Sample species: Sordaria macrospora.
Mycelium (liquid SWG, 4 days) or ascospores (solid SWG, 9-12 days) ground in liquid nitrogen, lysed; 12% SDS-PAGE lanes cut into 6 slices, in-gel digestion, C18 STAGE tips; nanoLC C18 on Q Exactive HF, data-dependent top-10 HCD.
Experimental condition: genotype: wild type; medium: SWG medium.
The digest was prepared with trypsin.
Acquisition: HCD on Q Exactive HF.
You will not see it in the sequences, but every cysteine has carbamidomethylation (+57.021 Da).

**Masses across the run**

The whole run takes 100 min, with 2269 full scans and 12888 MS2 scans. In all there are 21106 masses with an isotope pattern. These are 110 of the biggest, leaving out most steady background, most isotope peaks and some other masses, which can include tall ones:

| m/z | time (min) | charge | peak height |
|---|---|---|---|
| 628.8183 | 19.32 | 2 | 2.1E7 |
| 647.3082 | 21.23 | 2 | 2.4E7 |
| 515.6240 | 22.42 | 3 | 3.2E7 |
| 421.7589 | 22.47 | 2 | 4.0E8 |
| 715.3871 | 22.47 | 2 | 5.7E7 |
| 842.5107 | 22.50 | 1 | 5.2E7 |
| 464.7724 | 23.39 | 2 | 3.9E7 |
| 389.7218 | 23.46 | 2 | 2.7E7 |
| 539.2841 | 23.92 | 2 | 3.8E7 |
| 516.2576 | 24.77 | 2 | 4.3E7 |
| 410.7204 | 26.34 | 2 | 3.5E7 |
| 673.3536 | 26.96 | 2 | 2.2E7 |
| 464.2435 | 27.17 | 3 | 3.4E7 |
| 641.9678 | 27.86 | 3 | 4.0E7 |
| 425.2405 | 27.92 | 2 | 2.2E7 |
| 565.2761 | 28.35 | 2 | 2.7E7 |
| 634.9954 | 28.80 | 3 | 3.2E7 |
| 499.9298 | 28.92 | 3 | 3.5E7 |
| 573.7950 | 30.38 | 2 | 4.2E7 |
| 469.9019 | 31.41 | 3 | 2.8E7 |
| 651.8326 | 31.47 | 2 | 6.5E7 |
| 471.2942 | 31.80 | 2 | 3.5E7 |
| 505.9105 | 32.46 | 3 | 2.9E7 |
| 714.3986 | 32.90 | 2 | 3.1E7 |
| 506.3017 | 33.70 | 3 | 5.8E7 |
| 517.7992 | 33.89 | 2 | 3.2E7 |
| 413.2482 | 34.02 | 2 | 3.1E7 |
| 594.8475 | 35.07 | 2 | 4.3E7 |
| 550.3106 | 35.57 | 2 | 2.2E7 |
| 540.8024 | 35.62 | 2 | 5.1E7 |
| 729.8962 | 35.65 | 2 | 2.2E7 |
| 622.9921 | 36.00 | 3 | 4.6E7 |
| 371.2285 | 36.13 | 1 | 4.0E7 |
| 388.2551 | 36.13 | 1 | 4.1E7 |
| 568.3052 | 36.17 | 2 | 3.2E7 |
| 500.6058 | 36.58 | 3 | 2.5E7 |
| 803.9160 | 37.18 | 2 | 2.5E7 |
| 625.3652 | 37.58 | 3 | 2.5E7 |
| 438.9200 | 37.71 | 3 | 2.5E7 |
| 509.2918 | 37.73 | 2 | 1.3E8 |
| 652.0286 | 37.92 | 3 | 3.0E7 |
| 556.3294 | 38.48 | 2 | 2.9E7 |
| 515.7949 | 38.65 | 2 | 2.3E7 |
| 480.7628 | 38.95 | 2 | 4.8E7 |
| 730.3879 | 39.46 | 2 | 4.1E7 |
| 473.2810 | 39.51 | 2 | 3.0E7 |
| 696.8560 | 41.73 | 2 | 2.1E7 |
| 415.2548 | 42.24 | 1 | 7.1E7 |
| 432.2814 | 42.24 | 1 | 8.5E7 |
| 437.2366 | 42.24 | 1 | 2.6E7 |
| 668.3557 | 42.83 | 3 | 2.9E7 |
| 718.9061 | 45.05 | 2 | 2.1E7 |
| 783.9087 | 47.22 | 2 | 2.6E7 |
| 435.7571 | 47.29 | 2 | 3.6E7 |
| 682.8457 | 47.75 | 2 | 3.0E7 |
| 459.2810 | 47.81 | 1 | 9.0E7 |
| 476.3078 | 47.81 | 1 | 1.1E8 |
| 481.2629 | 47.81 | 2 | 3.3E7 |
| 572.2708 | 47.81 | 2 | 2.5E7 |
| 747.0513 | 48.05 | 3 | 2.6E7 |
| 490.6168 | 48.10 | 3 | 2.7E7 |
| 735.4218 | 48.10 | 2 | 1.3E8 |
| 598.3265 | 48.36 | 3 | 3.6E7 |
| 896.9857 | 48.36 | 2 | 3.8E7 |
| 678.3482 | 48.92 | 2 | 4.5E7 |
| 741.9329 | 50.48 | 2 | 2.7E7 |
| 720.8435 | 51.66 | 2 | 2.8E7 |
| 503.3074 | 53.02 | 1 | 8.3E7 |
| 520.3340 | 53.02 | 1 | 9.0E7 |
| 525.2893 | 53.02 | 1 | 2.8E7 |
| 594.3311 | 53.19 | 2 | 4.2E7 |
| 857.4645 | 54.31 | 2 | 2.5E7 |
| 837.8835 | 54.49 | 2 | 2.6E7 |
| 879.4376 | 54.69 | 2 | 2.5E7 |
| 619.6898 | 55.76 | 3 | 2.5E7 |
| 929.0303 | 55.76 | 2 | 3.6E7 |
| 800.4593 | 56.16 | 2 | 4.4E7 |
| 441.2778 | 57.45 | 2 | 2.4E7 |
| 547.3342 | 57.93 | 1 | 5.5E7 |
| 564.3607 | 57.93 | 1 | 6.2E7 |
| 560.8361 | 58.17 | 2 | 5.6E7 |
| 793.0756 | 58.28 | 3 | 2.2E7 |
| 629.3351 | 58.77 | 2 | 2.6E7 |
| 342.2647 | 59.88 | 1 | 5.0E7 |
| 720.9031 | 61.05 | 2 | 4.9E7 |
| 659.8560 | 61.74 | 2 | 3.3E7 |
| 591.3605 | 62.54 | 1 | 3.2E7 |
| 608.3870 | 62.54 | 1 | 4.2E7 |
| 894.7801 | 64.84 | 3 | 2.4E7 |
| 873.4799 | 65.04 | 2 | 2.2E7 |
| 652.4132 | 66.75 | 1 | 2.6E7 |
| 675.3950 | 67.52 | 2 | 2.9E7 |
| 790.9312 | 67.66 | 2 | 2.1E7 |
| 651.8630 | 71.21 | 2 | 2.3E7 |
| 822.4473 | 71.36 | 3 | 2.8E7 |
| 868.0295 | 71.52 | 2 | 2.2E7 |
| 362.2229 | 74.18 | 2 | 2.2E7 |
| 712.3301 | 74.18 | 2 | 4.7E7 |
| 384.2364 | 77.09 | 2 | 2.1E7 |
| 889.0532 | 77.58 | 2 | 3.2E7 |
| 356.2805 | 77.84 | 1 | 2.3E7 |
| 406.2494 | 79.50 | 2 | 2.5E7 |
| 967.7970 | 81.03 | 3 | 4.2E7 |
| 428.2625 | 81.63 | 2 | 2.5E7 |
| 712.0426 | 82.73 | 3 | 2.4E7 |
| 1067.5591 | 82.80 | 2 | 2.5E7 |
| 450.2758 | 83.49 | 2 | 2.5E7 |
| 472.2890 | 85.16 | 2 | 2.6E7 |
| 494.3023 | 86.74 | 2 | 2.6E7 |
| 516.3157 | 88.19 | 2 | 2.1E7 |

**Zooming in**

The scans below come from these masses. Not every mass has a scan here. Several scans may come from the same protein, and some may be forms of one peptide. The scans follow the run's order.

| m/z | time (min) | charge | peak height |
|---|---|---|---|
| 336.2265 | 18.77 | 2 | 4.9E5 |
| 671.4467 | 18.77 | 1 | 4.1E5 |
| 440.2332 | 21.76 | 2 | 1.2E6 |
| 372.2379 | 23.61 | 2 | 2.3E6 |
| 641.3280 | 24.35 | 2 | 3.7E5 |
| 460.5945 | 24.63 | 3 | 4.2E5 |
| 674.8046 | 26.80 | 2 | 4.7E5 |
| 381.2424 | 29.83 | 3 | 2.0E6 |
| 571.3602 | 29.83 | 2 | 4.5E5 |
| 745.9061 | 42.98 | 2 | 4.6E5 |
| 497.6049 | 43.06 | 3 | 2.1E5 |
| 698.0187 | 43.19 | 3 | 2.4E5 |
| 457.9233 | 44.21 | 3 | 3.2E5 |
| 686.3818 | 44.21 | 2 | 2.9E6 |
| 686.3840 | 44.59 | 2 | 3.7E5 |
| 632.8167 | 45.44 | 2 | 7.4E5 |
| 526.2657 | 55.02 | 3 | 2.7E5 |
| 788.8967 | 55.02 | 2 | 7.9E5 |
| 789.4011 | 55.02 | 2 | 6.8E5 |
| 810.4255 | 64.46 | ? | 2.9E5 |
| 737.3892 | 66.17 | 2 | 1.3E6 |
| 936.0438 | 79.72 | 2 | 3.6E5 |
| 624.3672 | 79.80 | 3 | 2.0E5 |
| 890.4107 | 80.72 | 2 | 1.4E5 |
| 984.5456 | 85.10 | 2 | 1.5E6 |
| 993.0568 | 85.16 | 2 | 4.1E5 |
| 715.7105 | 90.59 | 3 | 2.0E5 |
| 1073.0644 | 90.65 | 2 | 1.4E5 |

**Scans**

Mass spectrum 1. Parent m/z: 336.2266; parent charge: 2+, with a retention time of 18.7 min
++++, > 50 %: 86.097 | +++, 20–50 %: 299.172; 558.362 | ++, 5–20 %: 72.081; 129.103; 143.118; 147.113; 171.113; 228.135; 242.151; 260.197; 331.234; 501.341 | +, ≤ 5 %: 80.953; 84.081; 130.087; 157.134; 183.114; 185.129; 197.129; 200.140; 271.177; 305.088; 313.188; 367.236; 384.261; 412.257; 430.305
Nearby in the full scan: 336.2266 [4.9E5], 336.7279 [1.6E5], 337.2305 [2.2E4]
Best hit: LGAVAIK (almost certain)
Protein: acetyl-CoA C-acetyltransferase (SMACR_04779, A0A8S9A127)
Interpreted peaks: 72.081 [immonium V]; 84.081 [immonium K-NH3]; 86.097 [immonium L/I]; 129.103 [y1-H2O]; 130.087 [y1-NH3]; 143.118 [a2]; 147.113 [y1]; 157.134 [internal-AI-CO]; 171.113 [b2]; 185.129 [internal-AI]; 228.135 [internal-GAV]; 242.151 [b3]; 260.197 [y2]; 299.172 [internal-GAVA]; 331.234 [y3]; 384.261 [a5]; 412.257 [b5]; 430.305 [y4]; 501.341 [y5]; 558.362 [y6]

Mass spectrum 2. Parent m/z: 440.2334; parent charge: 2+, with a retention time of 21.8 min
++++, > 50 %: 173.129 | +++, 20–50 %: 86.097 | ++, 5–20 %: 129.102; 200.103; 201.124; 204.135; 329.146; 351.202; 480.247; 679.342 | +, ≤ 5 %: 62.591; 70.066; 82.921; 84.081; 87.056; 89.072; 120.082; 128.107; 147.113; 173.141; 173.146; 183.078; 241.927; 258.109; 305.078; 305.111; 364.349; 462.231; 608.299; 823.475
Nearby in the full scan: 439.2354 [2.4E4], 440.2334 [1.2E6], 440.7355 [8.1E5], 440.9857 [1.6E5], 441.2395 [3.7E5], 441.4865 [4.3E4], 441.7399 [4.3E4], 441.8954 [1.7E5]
Best hit: SLAQEFGK (almost certain)
Protein: acetyl-CoA C-acetyltransferase (SMACR_04779, A0A8S9A127)
Interpreted peaks: 84.081 [immonium K-NH3]; 86.097 [immonium L/I]; 120.082 [immonium F]; 129.102 [y1-H2O]; 147.113 [y1]; 173.129 [a2]; 200.103 [internal-AQ]; 201.124 [b2]; 204.135 [y2]; 258.109 [internal-QE]; 329.146 [internal-AQE]; 351.202 [y3]; 462.231 [y4-H2O]; 480.247 [y4]; 608.299 [y5]; 679.342 [y6]

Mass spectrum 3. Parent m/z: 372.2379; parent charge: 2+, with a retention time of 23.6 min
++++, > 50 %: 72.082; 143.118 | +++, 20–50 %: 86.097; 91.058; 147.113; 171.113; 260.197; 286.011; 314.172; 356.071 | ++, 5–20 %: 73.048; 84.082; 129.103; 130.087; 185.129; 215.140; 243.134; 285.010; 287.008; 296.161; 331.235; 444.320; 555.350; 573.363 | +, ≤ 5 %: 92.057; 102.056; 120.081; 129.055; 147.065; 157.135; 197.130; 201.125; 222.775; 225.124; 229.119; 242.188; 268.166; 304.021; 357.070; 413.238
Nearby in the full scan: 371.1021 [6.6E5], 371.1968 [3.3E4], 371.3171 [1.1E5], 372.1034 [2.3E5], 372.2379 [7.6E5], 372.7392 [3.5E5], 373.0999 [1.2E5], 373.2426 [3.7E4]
Best hit: AVELALK (almost certain)
Protein: acetyl-CoA C-acetyltransferase (SMACR_04779, A0A8S9A127)
Interpreted peaks: 72.082 [immonium V]; 84.082 [immonium K-NH3]; 86.097 [immonium L/I]; 102.056 [immonium E]; 129.103 [y1-H2O]; 130.087 [y1-NH3]; 143.118 [a2]; 147.113 [y1]; 157.135 [internal-LA-CO]; 171.113 [b2]; 185.129 [internal-LA]; 201.125 [internal-VE-CO]; 215.140 [internal-EL-CO]; 225.124 [internal-EL-H2O]; 229.119 [internal-VE]; 242.188 [y2-H2O]; 243.134 [internal-EL]; 260.197 [y2]; 296.161 [internal-ELA-H2O]; 314.172 [internal-ELA]; 331.235 [y3]; 413.238 [b4]; 444.320 [y4]; 555.350 [y5-H2O]; 573.363 [y5]

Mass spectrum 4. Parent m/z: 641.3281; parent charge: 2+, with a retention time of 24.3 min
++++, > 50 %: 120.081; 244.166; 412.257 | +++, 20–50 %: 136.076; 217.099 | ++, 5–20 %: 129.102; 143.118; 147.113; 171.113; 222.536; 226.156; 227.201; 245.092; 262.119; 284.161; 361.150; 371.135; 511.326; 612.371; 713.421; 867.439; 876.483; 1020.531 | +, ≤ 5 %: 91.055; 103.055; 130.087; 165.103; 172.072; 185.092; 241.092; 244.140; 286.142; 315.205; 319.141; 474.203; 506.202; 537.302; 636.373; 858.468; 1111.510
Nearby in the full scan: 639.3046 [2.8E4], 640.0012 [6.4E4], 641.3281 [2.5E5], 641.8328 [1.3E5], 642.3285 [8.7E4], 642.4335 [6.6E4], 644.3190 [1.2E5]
Best hit: FNGSYTTVPAPK (almost certain)
Protein: acetyl-CoA C-acetyltransferase (SMACR_04779, A0A8S9A127)
Interpreted peaks: 120.081 [immonium F]; 129.102 [y1-H2O]; 130.087 [y1-NH3]; 136.076 [immonium Y]; 147.113 [y1]; 172.072 [internal-NG]; 226.156 [y2-H2O]; 244.166 [y2]; 245.092 [b2-NH3]; 262.119 [b2]; 315.205 [y3]; 319.141 [b3]; 412.257 [y4]; 511.326 [y5]; 612.371 [y6]; 713.421 [y7]; 858.468 [y8-H2O]; 876.483 [y8]; 1020.531 [y10]

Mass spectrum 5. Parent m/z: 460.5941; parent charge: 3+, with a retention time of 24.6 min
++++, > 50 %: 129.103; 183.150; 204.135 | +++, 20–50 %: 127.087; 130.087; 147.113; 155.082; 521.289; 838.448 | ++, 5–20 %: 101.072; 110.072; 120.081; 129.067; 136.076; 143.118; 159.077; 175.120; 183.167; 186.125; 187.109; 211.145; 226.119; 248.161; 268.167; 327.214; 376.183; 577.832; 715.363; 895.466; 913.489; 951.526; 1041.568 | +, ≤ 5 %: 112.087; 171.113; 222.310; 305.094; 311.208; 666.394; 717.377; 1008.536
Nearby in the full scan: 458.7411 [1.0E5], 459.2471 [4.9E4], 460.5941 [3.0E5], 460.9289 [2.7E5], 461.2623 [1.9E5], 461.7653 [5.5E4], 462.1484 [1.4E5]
Best hit: AGPIGIRPLEGDGK (almost certain)
Protein: Diaminopimelate epimerase-like protein (SMACR_02057, A0A8S8ZXI9)
Interpreted peaks: 101.072 [a2]; 112.087 [immonium R-NH3]; 129.067 [b2]; 129.103 [y1-H2O]; 130.087 [y1-NH3]; 147.113 [y1]; 186.125 [y2-H2O]; 187.109 [y2-NH3]; 204.135 [y2]; 226.119 [b3]; 268.167 [internal-GPI]; 327.214 [internal-GIR]; 376.183 [y4]; 521.289 [y10^2+]; 577.832 [y11^2+]; 715.363 [y7]; 1041.568 [y10]

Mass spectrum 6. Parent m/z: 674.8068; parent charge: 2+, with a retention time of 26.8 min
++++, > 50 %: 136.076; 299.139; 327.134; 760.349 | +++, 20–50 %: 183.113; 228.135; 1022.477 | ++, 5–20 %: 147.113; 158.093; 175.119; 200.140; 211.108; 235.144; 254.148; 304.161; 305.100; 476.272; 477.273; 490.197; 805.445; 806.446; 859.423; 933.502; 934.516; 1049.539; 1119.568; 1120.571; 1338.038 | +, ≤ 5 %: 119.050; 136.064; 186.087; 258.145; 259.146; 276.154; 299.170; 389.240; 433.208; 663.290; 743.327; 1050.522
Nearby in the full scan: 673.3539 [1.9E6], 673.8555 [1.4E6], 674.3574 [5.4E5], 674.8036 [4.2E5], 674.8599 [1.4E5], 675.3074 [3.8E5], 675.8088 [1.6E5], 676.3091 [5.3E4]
Best hit: YYYVPTEEER (almost certain)
Protein: Diaminopimelate epimerase-like protein (SMACR_02057, A0A8S8ZXI9)
Interpreted peaks: 136.076 [immonium Y]; 158.093 [y1-NH3]; 175.119 [y1]; 299.139 [a2]; 304.161 [y2]; 327.134 [b2]; 433.208 [y3]; 490.197 [b3]; 663.290 [y5]; 743.327 [y6-NH3]; 760.349 [y6]; 859.423 [y7]; 1022.477 [y8]

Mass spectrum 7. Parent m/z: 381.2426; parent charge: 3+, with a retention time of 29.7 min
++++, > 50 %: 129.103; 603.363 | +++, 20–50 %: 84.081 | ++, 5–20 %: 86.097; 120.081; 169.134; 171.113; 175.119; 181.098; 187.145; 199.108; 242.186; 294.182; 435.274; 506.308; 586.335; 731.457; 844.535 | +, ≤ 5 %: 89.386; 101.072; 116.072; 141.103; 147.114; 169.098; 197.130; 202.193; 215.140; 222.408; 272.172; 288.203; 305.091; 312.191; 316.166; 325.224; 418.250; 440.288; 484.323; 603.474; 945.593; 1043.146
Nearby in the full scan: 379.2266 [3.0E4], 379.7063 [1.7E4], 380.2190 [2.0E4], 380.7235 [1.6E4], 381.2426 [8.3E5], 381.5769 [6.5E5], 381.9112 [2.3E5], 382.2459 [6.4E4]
Best hit: VPTLKPAFIR (almost certain)
Protein: acetyl-CoA C-acetyltransferase (SMACR_04779, A0A8S9A127)
Interpreted peaks: 84.081 [immonium K-NH3]; 86.097 [immonium L/I]; 120.081 [immonium F]; 141.103 [internal-PA-CO]; 169.098 [internal-PA]; 169.134 [a2]; 171.113 [internal-PT-CO]; 175.119 [y1]; 181.098 [internal-PT-H2O]; 187.145 [internal-TL-CO]; 197.130 [b2]; 199.108 [internal-PT]; 215.140 [internal-TL]; 242.186 [internal-LK]; 288.203 [y2]; 294.182 [internal-PTL-H2O]; 312.191 [internal-PTL]; 316.166 [internal-PAF]; 418.250 [y3-NH3]; 435.274 [y3]; 440.288 [internal-PTLK]; 506.308 [y4]; 586.335 [y5-NH3]; 603.363 [y5]; 731.457 [y6]; 844.535 [y7]; 945.593 [y8]

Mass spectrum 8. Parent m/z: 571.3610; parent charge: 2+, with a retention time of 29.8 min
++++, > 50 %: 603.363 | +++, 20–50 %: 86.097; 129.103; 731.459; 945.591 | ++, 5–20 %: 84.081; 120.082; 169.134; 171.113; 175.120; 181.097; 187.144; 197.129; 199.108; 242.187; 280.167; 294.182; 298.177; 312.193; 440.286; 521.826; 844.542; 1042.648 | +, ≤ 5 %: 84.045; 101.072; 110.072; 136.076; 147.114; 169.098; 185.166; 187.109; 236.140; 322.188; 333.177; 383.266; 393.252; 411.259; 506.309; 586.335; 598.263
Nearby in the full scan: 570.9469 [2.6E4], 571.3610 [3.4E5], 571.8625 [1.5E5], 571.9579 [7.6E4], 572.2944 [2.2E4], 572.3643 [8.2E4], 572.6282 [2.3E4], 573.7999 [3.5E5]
The same neutral mass as scan 7, at another charge and at about the same time. The peaks in common include that scan's b2, y1, y4, y5, y6, y7 and y8.
Best hit: VPTLKPAFIR (almost certain)
Protein: acetyl-CoA C-acetyltransferase (SMACR_04779, A0A8S9A127)
Interpreted peaks: 84.081 [immonium K-NH3]; 86.097 [immonium L/I]; 120.082 [immonium F]; 169.098 [internal-PA]; 169.134 [a2]; 171.113 [internal-PT-CO]; 175.120 [y1]; 181.097 [internal-PT-H2O]; 197.129 [b2]; 199.108 [internal-PT]; 242.187 [internal-LK]; 280.167 [b3-H2O]; 294.182 [internal-PTL-H2O]; 298.177 [b3]; 312.193 [internal-PTL]; 383.266 [a4]; 393.252 [b4-H2O]; 411.259 [b4]; 440.286 [internal-PTLK]; 506.309 [y4]; 521.826 [y9^2+]; 586.335 [y5-NH3]; 603.363 [y5]; 731.459 [y6]; 844.542 [y7]; 945.591 [y8]; 1042.648 [y9]

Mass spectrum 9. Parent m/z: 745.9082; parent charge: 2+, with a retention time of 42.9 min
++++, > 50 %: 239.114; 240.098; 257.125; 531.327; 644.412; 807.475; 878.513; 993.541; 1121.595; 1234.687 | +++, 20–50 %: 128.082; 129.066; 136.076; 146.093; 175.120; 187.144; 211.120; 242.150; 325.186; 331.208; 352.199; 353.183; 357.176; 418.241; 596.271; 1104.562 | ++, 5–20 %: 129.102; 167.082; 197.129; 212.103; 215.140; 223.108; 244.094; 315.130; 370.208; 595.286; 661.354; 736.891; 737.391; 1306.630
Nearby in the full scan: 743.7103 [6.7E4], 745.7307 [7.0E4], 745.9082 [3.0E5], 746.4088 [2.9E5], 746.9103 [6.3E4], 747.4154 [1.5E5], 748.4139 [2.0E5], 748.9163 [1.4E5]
Best hit: QQIQDAYILSGVR (almost certain)
Protein: acetyl-CoA C-acetyltransferase (SMACR_04779, A0A8S9A127)
Interpreted peaks: 136.076 [immonium Y]; 175.120 [y1]; 239.114 [b2-H2O]; 240.098 [b2-NH3]; 242.150 [internal-QI]; 244.094 [internal-QD]; 257.125 [b2]; 315.130 [internal-QDA]; 331.208 [y3]; 352.199 [b3-H2O]; 353.183 [b3-NH3]; 357.176 [internal-IQD]; 370.208 [b3]; 418.241 [y4]; 531.327 [y5]; 595.286 [b5-H2O]; 596.271 [b5-NH3]; 644.412 [y6]; 736.891 [precursor-H2O^2+]; 737.391 [precursor-NH3^2+]; 807.475 [y7]; 878.513 [y8]; 993.541 [y9]; 1104.562 [y10-NH3]; 1121.595 [y10]; 1234.687 [y11]

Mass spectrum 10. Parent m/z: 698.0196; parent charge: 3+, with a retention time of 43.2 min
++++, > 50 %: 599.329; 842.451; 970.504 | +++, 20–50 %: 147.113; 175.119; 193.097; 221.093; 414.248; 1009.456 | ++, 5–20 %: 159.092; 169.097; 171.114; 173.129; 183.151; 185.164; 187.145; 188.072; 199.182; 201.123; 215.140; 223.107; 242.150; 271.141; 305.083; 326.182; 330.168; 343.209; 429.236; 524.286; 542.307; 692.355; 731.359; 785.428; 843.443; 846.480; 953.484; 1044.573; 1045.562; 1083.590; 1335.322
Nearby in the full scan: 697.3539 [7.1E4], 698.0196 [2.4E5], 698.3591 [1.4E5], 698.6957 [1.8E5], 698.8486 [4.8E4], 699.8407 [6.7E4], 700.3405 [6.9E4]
Best hit: ITDVYM[+15.9949]GNVLQGSVGQAPAR (almost certain)
Protein: acetyl-CoA C-acetyltransferase (SMACR_04779, A0A8S9A127)
Interpreted peaks: 169.097 [internal-AP]; 175.119 [y1]; 187.145 [a2]; 215.140 [b2]; 242.150 [internal-LQ]; 271.141 [internal-GNV]; 326.182 [y3-NH3]; 330.168 [b3]; 343.209 [y3]; 414.248 [y4]; 429.236 [b4]; 542.307 [y5]; 599.329 [y6]; 785.428 [y8]; 842.451 [y9]; 953.484 [y10-NH3]; 970.504 [y10]; 1083.590 [y11]

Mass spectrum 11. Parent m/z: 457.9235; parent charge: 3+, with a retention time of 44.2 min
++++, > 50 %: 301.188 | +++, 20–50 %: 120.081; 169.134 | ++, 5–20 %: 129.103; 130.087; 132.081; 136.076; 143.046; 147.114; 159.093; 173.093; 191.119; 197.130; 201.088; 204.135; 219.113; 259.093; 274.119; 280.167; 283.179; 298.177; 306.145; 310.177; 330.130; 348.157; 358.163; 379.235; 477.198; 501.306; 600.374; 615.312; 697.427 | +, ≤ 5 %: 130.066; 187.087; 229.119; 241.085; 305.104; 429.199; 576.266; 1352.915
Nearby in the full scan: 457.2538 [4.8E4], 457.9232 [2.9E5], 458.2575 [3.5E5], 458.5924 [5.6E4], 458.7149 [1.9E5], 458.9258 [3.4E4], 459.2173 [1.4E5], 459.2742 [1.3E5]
Best hit: FAEEVVPVTVPGK (almost certain)
Protein: acetyl-CoA C-acetyltransferase (SMACR_04779, A0A8S9A127)
Interpreted peaks: 120.081 [immonium F]; 129.103 [y1-H2O]; 130.087 [y1-NH3]; 147.114 [y1]; 169.134 [internal-VP-CO]; 173.093 [internal-AE-CO]; 191.119 [a2]; 197.130 [internal-VP]; 201.088 [internal-AE]; 204.135 [y2]; 219.113 [b2]; 229.119 [internal-EV]; 259.093 [internal-EE]; 280.167 [internal-PVT-H2O]; 283.179 [y3-H2O]; 298.177 [internal-PVT]; 301.188 [y3]; 330.130 [internal-AEE]; 348.157 [b3]; 358.163 [internal-EEV]; 429.199 [internal-AEEV]; 477.198 [b4]; 501.306 [y5]; 576.266 [b5]; 600.374 [y6]; 697.427 [y7]

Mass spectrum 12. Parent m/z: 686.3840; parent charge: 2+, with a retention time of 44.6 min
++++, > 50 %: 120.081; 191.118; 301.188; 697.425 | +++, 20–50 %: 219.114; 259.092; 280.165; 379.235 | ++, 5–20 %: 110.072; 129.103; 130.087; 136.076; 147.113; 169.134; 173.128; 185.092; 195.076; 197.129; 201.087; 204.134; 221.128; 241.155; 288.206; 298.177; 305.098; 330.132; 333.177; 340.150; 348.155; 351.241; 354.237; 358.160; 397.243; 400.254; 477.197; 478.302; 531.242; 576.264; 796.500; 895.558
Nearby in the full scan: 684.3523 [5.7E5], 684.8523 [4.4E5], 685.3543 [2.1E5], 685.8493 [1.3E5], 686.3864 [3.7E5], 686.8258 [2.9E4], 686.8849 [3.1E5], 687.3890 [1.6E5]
Same neutral mass as scan 11, in a different charge state and at about the same time. Shared peaks include that scan's b2, b3, b4, b5, y1, y2, y3 and y7.
Best hit: FAEEVVPVTVPGK (almost certain)
Protein: acetyl-CoA C-acetyltransferase (SMACR_04779, A0A8S9A127)
Interpreted peaks: 120.081 [immonium F]; 129.103 [y1-H2O]; 130.087 [y1-NH3]; 147.113 [y1]; 169.134 [internal-VP-CO]; 191.118 [a2]; 197.129 [internal-VP]; 201.087 [internal-AE]; 204.134 [y2]; 219.114 [b2]; 259.092 [internal-EE]; 280.165 [internal-PVT-H2O]; 298.177 [internal-PVT]; 301.188 [y3]; 330.132 [internal-AEE]; 340.150 [internal-EEV-H2O]; 348.155 [b3]; 358.160 [internal-EEV]; 397.243 [internal-VPVT]; 400.254 [y4]; 477.197 [b4]; 576.264 [b5]; 697.425 [y7]; 796.500 [y8]; 895.558 [y9]

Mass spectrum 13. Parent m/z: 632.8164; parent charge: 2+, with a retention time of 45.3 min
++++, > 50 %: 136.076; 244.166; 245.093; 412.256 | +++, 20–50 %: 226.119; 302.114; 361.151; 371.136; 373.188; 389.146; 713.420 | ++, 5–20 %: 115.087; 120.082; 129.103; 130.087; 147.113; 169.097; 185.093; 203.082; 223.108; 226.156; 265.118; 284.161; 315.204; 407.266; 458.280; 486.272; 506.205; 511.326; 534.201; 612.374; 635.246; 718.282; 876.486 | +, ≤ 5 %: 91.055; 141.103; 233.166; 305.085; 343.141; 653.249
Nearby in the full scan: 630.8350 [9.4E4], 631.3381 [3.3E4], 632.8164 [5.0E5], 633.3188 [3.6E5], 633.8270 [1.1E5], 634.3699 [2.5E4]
Against scan 4, this peptide measures about 17.02 Da lighter. The peaks in common include scan 4's y1, y2, y3, y4, y5, y6, y7 and y8. Shifted by that mass: that scan's b2 to 245.093, b3 to 302.114.
Best hit: FN[-17.0265]GSYTTVPAPK (more likely than not)
Protein: acetyl-CoA C-acetyltransferase (SMACR_04779, A0A8S9A127), if the peptide is right
Interpreted peaks: 120.082 [immonium F]; 129.103 [y1-H2O]; 130.087 [y1-NH3]; 136.076 [immonium Y]; 141.103 [internal-PA-CO]; 147.113 [y1]; 169.097 [internal-PA]; 226.156 [y2-H2O]; 244.166 [y2]; 245.093 [b2]; 265.118 [internal-YT]; 302.114 [b3]; 315.204 [y3]; 361.151 [a4]; 371.136 [b4-H2O]; 389.146 [b4]; 412.256 [y4]; 511.326 [y5]; 534.201 [b5-H2O]; 612.374 [y6]; 635.246 [b6-H2O]; 713.420 [y7]; 876.486 [y8]

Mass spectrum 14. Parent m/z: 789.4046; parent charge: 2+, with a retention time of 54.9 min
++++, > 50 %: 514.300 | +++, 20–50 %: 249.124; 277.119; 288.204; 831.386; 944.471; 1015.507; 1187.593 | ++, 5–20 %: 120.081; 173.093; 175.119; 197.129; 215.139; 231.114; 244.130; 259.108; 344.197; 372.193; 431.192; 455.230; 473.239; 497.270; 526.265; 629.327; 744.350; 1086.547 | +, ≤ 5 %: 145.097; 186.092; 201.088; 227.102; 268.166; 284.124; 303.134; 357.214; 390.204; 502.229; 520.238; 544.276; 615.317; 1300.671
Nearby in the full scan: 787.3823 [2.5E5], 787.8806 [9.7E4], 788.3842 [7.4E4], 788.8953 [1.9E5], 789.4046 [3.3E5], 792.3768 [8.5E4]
Best hit: EFITAALSDDPEIR picked at isotope +1 (almost certain)
Protein: Diaminopimelate epimerase-like protein (SMACR_02057, A0A8S8ZXI9)
Interpreted peaks: 120.081 [immonium F]; 145.097 [internal-TA-CO]; 173.093 [internal-TA]; 175.119 [y1]; 197.129 [internal-IT-H2O]; 215.139 [internal-IT]; 227.102 [internal-PE]; 244.130 [internal-TAA]; 249.124 [a2]; 259.108 [b2-H2O]; 277.119 [b2]; 288.204 [y2]; 357.214 [internal-ITAA]; 372.193 [b3-H2O]; 390.204 [b3]; 473.239 [b4-H2O]; 497.270 [y4-NH3]; 514.300 [y4]; 544.276 [b5-H2O]; 615.317 [b6-H2O]; 629.327 [y5]; 744.350 [y6]; 831.386 [y7]; 944.471 [y8]; 1015.507 [y9]; 1086.547 [y10]; 1187.593 [y11]; 1300.671 [y12]

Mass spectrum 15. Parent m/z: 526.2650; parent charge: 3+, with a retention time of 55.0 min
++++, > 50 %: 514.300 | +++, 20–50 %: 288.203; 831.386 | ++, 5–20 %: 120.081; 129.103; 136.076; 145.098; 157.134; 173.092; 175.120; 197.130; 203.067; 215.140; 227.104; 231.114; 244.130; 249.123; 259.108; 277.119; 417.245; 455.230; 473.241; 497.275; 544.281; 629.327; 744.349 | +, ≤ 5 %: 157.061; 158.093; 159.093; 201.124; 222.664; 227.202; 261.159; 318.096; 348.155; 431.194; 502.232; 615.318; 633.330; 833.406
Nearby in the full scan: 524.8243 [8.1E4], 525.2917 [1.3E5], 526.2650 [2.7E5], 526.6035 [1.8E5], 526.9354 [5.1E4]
Best hit: EFITAALSDDPEIR (highly likely)
Protein: Diaminopimelate epimerase-like protein (SMACR_02057, A0A8S8ZXI9)
Interpreted peaks: 120.081 [immonium F]; 145.098 [internal-TA-CO]; 158.093 [y1-NH3]; 173.092 [internal-TA]; 175.120 [y1]; 197.130 [internal-IT-H2O]; 201.124 [internal-LS]; 203.067 [internal-SD]; 215.140 [internal-IT]; 227.104 [internal-PE]; 244.130 [internal-TAA]; 249.123 [a2]; 259.108 [b2-H2O]; 261.159 [internal-FI]; 277.119 [b2]; 288.203 [y2]; 318.096 [internal-SDD]; 417.245 [y3]; 473.241 [b4-H2O]; 497.275 [y4-NH3]; 514.300 [y4]; 544.281 [b5-H2O]; 615.318 [b6-H2O]; 629.327 [y5]; 633.330 [b6]; 744.349 [y6]; 831.386 [y7]

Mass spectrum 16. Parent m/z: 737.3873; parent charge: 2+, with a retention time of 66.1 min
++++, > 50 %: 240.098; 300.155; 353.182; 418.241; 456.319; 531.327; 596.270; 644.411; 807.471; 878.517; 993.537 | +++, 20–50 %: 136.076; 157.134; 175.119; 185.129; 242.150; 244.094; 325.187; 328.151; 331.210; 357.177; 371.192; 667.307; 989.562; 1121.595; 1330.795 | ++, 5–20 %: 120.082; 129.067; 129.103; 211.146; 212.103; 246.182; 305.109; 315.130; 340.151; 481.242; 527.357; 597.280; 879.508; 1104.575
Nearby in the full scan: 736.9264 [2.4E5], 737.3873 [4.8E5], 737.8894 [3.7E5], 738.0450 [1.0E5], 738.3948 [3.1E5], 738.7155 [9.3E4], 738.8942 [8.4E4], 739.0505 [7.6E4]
Compared with scan 9, the neutral mass is about 17.04 Da lighter. Shared peaks include scan 9's y3, y4, y5, y6, y7, y8, y9 and y10.
Best hit: [-17.0265]-QQIQDAYILSGVR (almost certain)
Protein: acetyl-CoA C-acetyltransferase (SMACR_04779, A0A8S9A127)
Interpreted peaks: 136.076 [immonium Y]; 175.119 [y1]; 212.103 [a2]; 240.098 [b2]; 242.150 [internal-QI]; 244.094 [internal-QD]; 315.130 [internal-QDA]; 325.187 [a3]; 331.210 [y3]; 353.182 [b3]; 357.177 [internal-IQD]; 418.241 [y4]; 481.242 [b4]; 531.327 [y5]; 596.270 [b5]; 644.411 [y6]; 667.307 [b6]; 807.471 [y7]; 878.517 [y8]; 993.537 [y9]; 1104.575 [y10-NH3]; 1121.595 [y10]

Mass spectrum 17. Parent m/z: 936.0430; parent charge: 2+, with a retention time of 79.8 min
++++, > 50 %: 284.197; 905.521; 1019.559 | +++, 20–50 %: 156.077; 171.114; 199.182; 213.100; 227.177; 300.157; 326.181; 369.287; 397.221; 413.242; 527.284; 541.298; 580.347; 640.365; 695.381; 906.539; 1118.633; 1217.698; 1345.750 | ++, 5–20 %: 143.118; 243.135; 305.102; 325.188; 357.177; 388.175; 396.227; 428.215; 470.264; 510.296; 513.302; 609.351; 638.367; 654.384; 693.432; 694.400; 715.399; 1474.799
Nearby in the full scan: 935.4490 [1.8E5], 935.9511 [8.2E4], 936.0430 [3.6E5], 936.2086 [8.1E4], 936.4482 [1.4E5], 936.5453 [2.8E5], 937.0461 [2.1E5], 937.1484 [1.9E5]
Best hit: ILGLEGAVVNPLGGAIALGH (almost certain)
Protein: acetyl-CoA C-acetyltransferase (SMACR_04779, A0A8S9A127)
Interpreted peaks: 143.118 [internal-LG-CO]; 156.077 [y1]; 171.114 [internal-LG]; 199.182 [a2]; 213.100 [y2]; 227.177 [b2]; 243.135 [internal-LE]; 284.197 [b3]; 300.157 [internal-GLE]; 325.188 [internal-NPL]; 326.181 [y3]; 357.177 [internal-GLEG]; 396.227 [internal-PLGGA]; 397.221 [y4]; 413.242 [internal-LGLE]; 510.296 [y5]; 609.351 [y13^2+]; 638.367 [y7]; 654.384 [b7]; 695.381 [y8]; 905.521 [y10]; 1019.559 [y11]; 1118.633 [y12]; 1217.698 [y13]; 1345.750 [y15]; 1474.799 [y16]

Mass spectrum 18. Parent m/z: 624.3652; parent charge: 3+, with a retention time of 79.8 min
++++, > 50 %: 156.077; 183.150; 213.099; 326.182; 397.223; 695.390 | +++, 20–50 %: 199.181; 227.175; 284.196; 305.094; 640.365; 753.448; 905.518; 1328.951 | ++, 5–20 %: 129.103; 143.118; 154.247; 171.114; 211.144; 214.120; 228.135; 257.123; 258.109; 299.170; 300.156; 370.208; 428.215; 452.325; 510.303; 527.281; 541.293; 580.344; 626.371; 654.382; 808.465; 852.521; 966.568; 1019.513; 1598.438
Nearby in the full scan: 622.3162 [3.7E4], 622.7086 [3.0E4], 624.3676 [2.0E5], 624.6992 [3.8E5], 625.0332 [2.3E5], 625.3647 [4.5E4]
The same neutral mass as scan 17, at another charge and at about the same time. The peaks in common include that scan's b7, y1, y2, y3, y4, y5, y8 and y10.
Best hit: ILGLEGAVVNPLGGAIALGH (almost certain)
Protein: acetyl-CoA C-acetyltransferase (SMACR_04779, A0A8S9A127)
Interpreted peaks: 143.118 [internal-LG-CO]; 156.077 [y1]; 171.114 [internal-LG]; 183.150 [internal-PL-CO]; 199.181 [a2]; 211.144 [internal-PL]; 213.099 [y2]; 214.120 [internal-VN]; 227.175 [b2]; 228.135 [internal-GAV]; 258.109 [internal-EGA]; 284.196 [b3]; 299.170 [internal-LGGA]; 300.156 [internal-GLE]; 326.182 [y3]; 397.223 [y4]; 510.303 [y5]; 654.382 [b7]; 695.390 [y8]; 753.448 [b8]; 808.465 [y9]; 852.521 [b9]; 905.518 [y10]; 966.568 [b10]

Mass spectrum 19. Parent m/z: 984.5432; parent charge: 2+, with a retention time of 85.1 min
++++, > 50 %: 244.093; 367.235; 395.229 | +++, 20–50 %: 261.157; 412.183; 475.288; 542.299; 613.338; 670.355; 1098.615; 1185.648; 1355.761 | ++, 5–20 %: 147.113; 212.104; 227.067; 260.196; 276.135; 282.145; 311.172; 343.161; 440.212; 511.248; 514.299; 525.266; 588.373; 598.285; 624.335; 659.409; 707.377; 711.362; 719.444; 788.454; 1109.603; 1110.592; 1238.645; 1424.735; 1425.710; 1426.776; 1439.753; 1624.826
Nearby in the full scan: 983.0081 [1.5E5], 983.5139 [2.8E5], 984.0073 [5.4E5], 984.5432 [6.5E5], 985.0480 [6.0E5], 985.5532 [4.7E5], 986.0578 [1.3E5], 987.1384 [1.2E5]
Best hit: [-17.0265]-QAVIFAGLSPNVEAITINK (almost certain)
Protein: acetyl-CoA C-acetyltransferase (SMACR_04779, A0A8S9A127)
Interpreted peaks: 147.113 [y1]; 212.104 [internal-PN]; 261.157 [y2]; 276.135 [internal-FAG]; 282.145 [b3]; 311.172 [internal-PNV]; 343.161 [internal-NVE]; 367.235 [a4]; 395.229 [b4]; 440.212 [internal-PNVE]; 475.288 [y4]; 511.248 [internal-PNVEA]; 525.266 [b5-NH3]; 542.299 [b5]; 588.373 [y5]; 613.338 [b6]; 624.335 [internal-PNVEAI]; 659.409 [y6]; 670.355 [b7]; 788.454 [y7]; 1098.615 [y10]; 1185.648 [y11]; 1355.761 [y13]

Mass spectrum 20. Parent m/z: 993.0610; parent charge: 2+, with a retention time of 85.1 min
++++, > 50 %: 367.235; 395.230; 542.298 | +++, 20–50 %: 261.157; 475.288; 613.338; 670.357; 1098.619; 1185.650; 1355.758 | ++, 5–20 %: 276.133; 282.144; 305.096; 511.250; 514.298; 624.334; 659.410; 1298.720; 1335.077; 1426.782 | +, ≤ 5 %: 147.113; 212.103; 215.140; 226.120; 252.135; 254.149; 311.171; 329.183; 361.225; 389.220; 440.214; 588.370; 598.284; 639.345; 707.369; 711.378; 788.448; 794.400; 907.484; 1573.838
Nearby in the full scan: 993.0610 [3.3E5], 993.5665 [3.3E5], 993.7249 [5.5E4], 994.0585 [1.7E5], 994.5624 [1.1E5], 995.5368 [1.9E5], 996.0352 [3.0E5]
Compared with scan 19, this peptide measures about 17.04 Da heavier. Recurring here: scan 19's y2, y4, y5, y6, y7, y10, y11 and y13.
Best hit: QAVIFAGLSPNVEAITINK (almost certain)
Protein: acetyl-CoA C-acetyltransferase (SMACR_04779, A0A8S9A127)
Interpreted peaks: 147.113 [y1]; 212.103 [internal-PN]; 215.140 [internal-IT]; 261.157 [y2]; 276.133 [internal-FAG]; 282.144 [b3-NH3]; 311.171 [internal-PNV]; 329.183 [internal-TIN]; 389.220 [internal-IFAG]; 395.230 [b4-NH3]; 440.214 [internal-PNVE]; 475.288 [y4]; 511.250 [internal-PNVEA]; 542.298 [b5-NH3]; 588.370 [y5]; 613.338 [b6-NH3]; 624.334 [internal-PNVEAI]; 659.410 [y6]; 670.357 [b7-NH3]; 788.448 [y7]; 1098.619 [y10]; 1185.650 [y11]; 1298.720 [y12]; 1355.758 [y13]; 1426.782 [y14]

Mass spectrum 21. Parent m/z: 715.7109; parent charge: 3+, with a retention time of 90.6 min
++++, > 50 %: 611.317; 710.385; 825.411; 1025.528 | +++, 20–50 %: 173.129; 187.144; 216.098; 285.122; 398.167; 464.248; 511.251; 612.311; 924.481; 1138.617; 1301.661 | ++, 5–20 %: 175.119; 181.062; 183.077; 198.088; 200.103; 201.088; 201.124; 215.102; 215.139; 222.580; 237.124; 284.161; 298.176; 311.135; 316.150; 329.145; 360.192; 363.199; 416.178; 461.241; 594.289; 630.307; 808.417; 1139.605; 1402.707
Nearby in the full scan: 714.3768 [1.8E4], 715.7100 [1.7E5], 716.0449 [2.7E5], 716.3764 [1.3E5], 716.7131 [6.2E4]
Best hit: [+42.0106]-ASQSITLTYLTVDVFTSTR (almost certain)
Protein: Diaminopimelate epimerase-like protein (SMACR_02057, A0A8S8ZXI9)
Interpreted peaks: 173.129 [internal-SI-CO]; 175.119 [y1]; 183.077 [b2-H2O]; 187.144 [internal-IT-CO]; 198.088 [internal-SQ-H2O]; 201.088 [b2]; 201.124 [internal-SI]; 215.102 [internal-VD]; 215.139 [internal-IT]; 216.098 [internal-SQ]; 311.135 [b3-H2O]; 316.150 [internal-TVD]; 329.145 [b3]; 363.199 [y3]; 398.167 [b4-H2O]; 416.178 [b4]; 461.241 [internal-VDVF]; 464.248 [y4]; 511.251 [b5-H2O]; 594.289 [y5-NH3]; 611.317 [y5]; 630.307 [b6]; 710.385 [y6]; 825.411 [y7]; 924.481 [y8]; 1025.528 [y9]; 1138.617 [y10]

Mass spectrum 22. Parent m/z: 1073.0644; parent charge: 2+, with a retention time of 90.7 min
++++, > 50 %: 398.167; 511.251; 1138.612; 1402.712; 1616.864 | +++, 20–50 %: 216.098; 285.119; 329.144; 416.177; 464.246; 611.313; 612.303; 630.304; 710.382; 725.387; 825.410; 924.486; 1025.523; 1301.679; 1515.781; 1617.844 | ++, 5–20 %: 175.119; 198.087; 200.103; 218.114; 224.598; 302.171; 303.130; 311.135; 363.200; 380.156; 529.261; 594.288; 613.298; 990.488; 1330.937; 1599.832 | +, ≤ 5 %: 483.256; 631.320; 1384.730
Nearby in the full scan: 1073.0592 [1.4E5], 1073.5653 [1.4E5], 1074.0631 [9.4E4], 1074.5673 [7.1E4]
Same neutral mass as scan 21, in a different charge state and at about the same time. Shared peaks include that scan's y3, y4, y5, y6, y7, y8, y9 and y10.
Best hit: [+42.0106]-ASQSITLTYLTVDVFTSTR (almost certain)
Protein: Diaminopimelate epimerase-like protein (SMACR_02057, A0A8S8ZXI9)
Interpreted peaks: 175.119 [y1]; 198.087 [internal-SQ-H2O]; 216.098 [internal-SQ]; 285.119 [internal-SQS-H2O]; 302.171 [internal-SIT]; 303.130 [internal-SQS]; 311.135 [b3-H2O]; 329.144 [b3]; 363.200 [y3]; 398.167 [b4-H2O]; 416.177 [b4]; 464.246 [y4]; 511.251 [b5-H2O]; 529.261 [b5]; 594.288 [y5-NH3]; 611.313 [y5]; 612.303 [b6-H2O]; 630.304 [b6]; 710.382 [y6]; 725.387 [b7-H2O]; 825.410 [y7]; 924.486 [y8]; 990.488 [b9-NH3]; 1025.523 [y9]; 1138.612 [y10]; 1301.679 [y11]; 1384.730 [y12-H2O]; 1402.712 [y12]; 1515.781 [y13]; 1599.832 [y14-NH3]; 1616.864 [y14]

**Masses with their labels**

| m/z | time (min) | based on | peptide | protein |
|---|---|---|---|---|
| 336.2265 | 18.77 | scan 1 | LGAVAIK | acetyl-CoA C-acetyltransferase (A0A8S9A127) |
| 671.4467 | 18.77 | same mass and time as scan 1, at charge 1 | LGAVAIK | acetyl-CoA C-acetyltransferase (A0A8S9A127) |
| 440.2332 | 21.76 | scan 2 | SLAQEFGK | acetyl-CoA C-acetyltransferase (A0A8S9A127) |
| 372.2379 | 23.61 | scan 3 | AVELALK | acetyl-CoA C-acetyltransferase (A0A8S9A127) |
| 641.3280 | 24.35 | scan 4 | FNGSYTTVPAPK | acetyl-CoA C-acetyltransferase (A0A8S9A127) |
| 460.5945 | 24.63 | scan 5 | AGPIGIRPLEGDGK | Diaminopimelate epimerase-like protein (A0A8S8ZXI9) |
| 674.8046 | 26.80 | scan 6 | YYYVPTEEER | Diaminopimelate epimerase-like protein (A0A8S8ZXI9) |
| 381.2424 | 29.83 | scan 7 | VPTLKPAFIR | acetyl-CoA C-acetyltransferase (A0A8S9A127) |
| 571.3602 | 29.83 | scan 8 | VPTLKPAFIR | acetyl-CoA C-acetyltransferase (A0A8S9A127) |
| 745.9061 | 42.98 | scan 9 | QQIQDAYILSGVR | acetyl-CoA C-acetyltransferase (A0A8S9A127) |
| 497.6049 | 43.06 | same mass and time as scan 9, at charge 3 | QQIQDAYILSGVR | acetyl-CoA C-acetyltransferase (A0A8S9A127) |
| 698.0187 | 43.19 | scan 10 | ITDVYM[+15.9949]GNVLQGSVGQAPAR | acetyl-CoA C-acetyltransferase (A0A8S9A127) |
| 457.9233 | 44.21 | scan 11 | FAEEVVPVTVPGK | acetyl-CoA C-acetyltransferase (A0A8S9A127) |
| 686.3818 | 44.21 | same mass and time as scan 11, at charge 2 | FAEEVVPVTVPGK | acetyl-CoA C-acetyltransferase (A0A8S9A127) |
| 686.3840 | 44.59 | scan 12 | FAEEVVPVTVPGK | acetyl-CoA C-acetyltransferase (A0A8S9A127) |
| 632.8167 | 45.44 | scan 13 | FN[-17.0265]GSYTTVPAPK (uncertain) | acetyl-CoA C-acetyltransferase (A0A8S9A127), if the peptide is right |
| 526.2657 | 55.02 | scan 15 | EFITAALSDDPEIR | Diaminopimelate epimerase-like protein (A0A8S8ZXI9) |
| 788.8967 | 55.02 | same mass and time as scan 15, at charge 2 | EFITAALSDDPEIR | Diaminopimelate epimerase-like protein (A0A8S8ZXI9) |
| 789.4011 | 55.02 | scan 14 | EFITAALSDDPEIR picked at isotope +1 | Diaminopimelate epimerase-like protein (A0A8S8ZXI9) |
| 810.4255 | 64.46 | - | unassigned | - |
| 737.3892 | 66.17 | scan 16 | [-17.0265]-QQIQDAYILSGVR | acetyl-CoA C-acetyltransferase (A0A8S9A127) |
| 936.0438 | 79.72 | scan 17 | ILGLEGAVVNPLGGAIALGH | acetyl-CoA C-acetyltransferase (A0A8S9A127) |
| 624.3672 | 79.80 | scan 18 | ILGLEGAVVNPLGGAIALGH | acetyl-CoA C-acetyltransferase (A0A8S9A127) |
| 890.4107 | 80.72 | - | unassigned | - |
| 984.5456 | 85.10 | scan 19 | [-17.0265]-QAVIFAGLSPNVEAITINK | acetyl-CoA C-acetyltransferase (A0A8S9A127) |
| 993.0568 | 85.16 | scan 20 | QAVIFAGLSPNVEAITINK | acetyl-CoA C-acetyltransferase (A0A8S9A127) |
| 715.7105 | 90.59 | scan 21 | [+42.0106]-ASQSITLTYLTVDVFTSTR | Diaminopimelate epimerase-like protein (A0A8S8ZXI9) |
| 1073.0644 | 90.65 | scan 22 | [+42.0106]-ASQSITLTYLTVDVFTSTR | Diaminopimelate epimerase-like protein (A0A8S8ZXI9) |

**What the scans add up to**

- Scans 1, 2, 3, 4, 7, 8, 9, 10, 11, 12, 16, 17, 18, 19 and 20: 10 peptides of acetyl-CoA C-acetyltransferase (SMACR_04779, A0A8S9A127). These scans cover residues 33-45, 51-69, 82-120, 229-241, 261-270, 297-304, 332-338 and 366-385 of its 430 residues. Scan 13 may belong here too.
- Scans 5, 6, 14, 15, 21 and 22: 4 peptides of Diaminopimelate epimerase-like protein (SMACR_02057, A0A8S8ZXI9). These scans cover residues 2-20, 116-129, 162-175 and 234-243 of its 340 residues.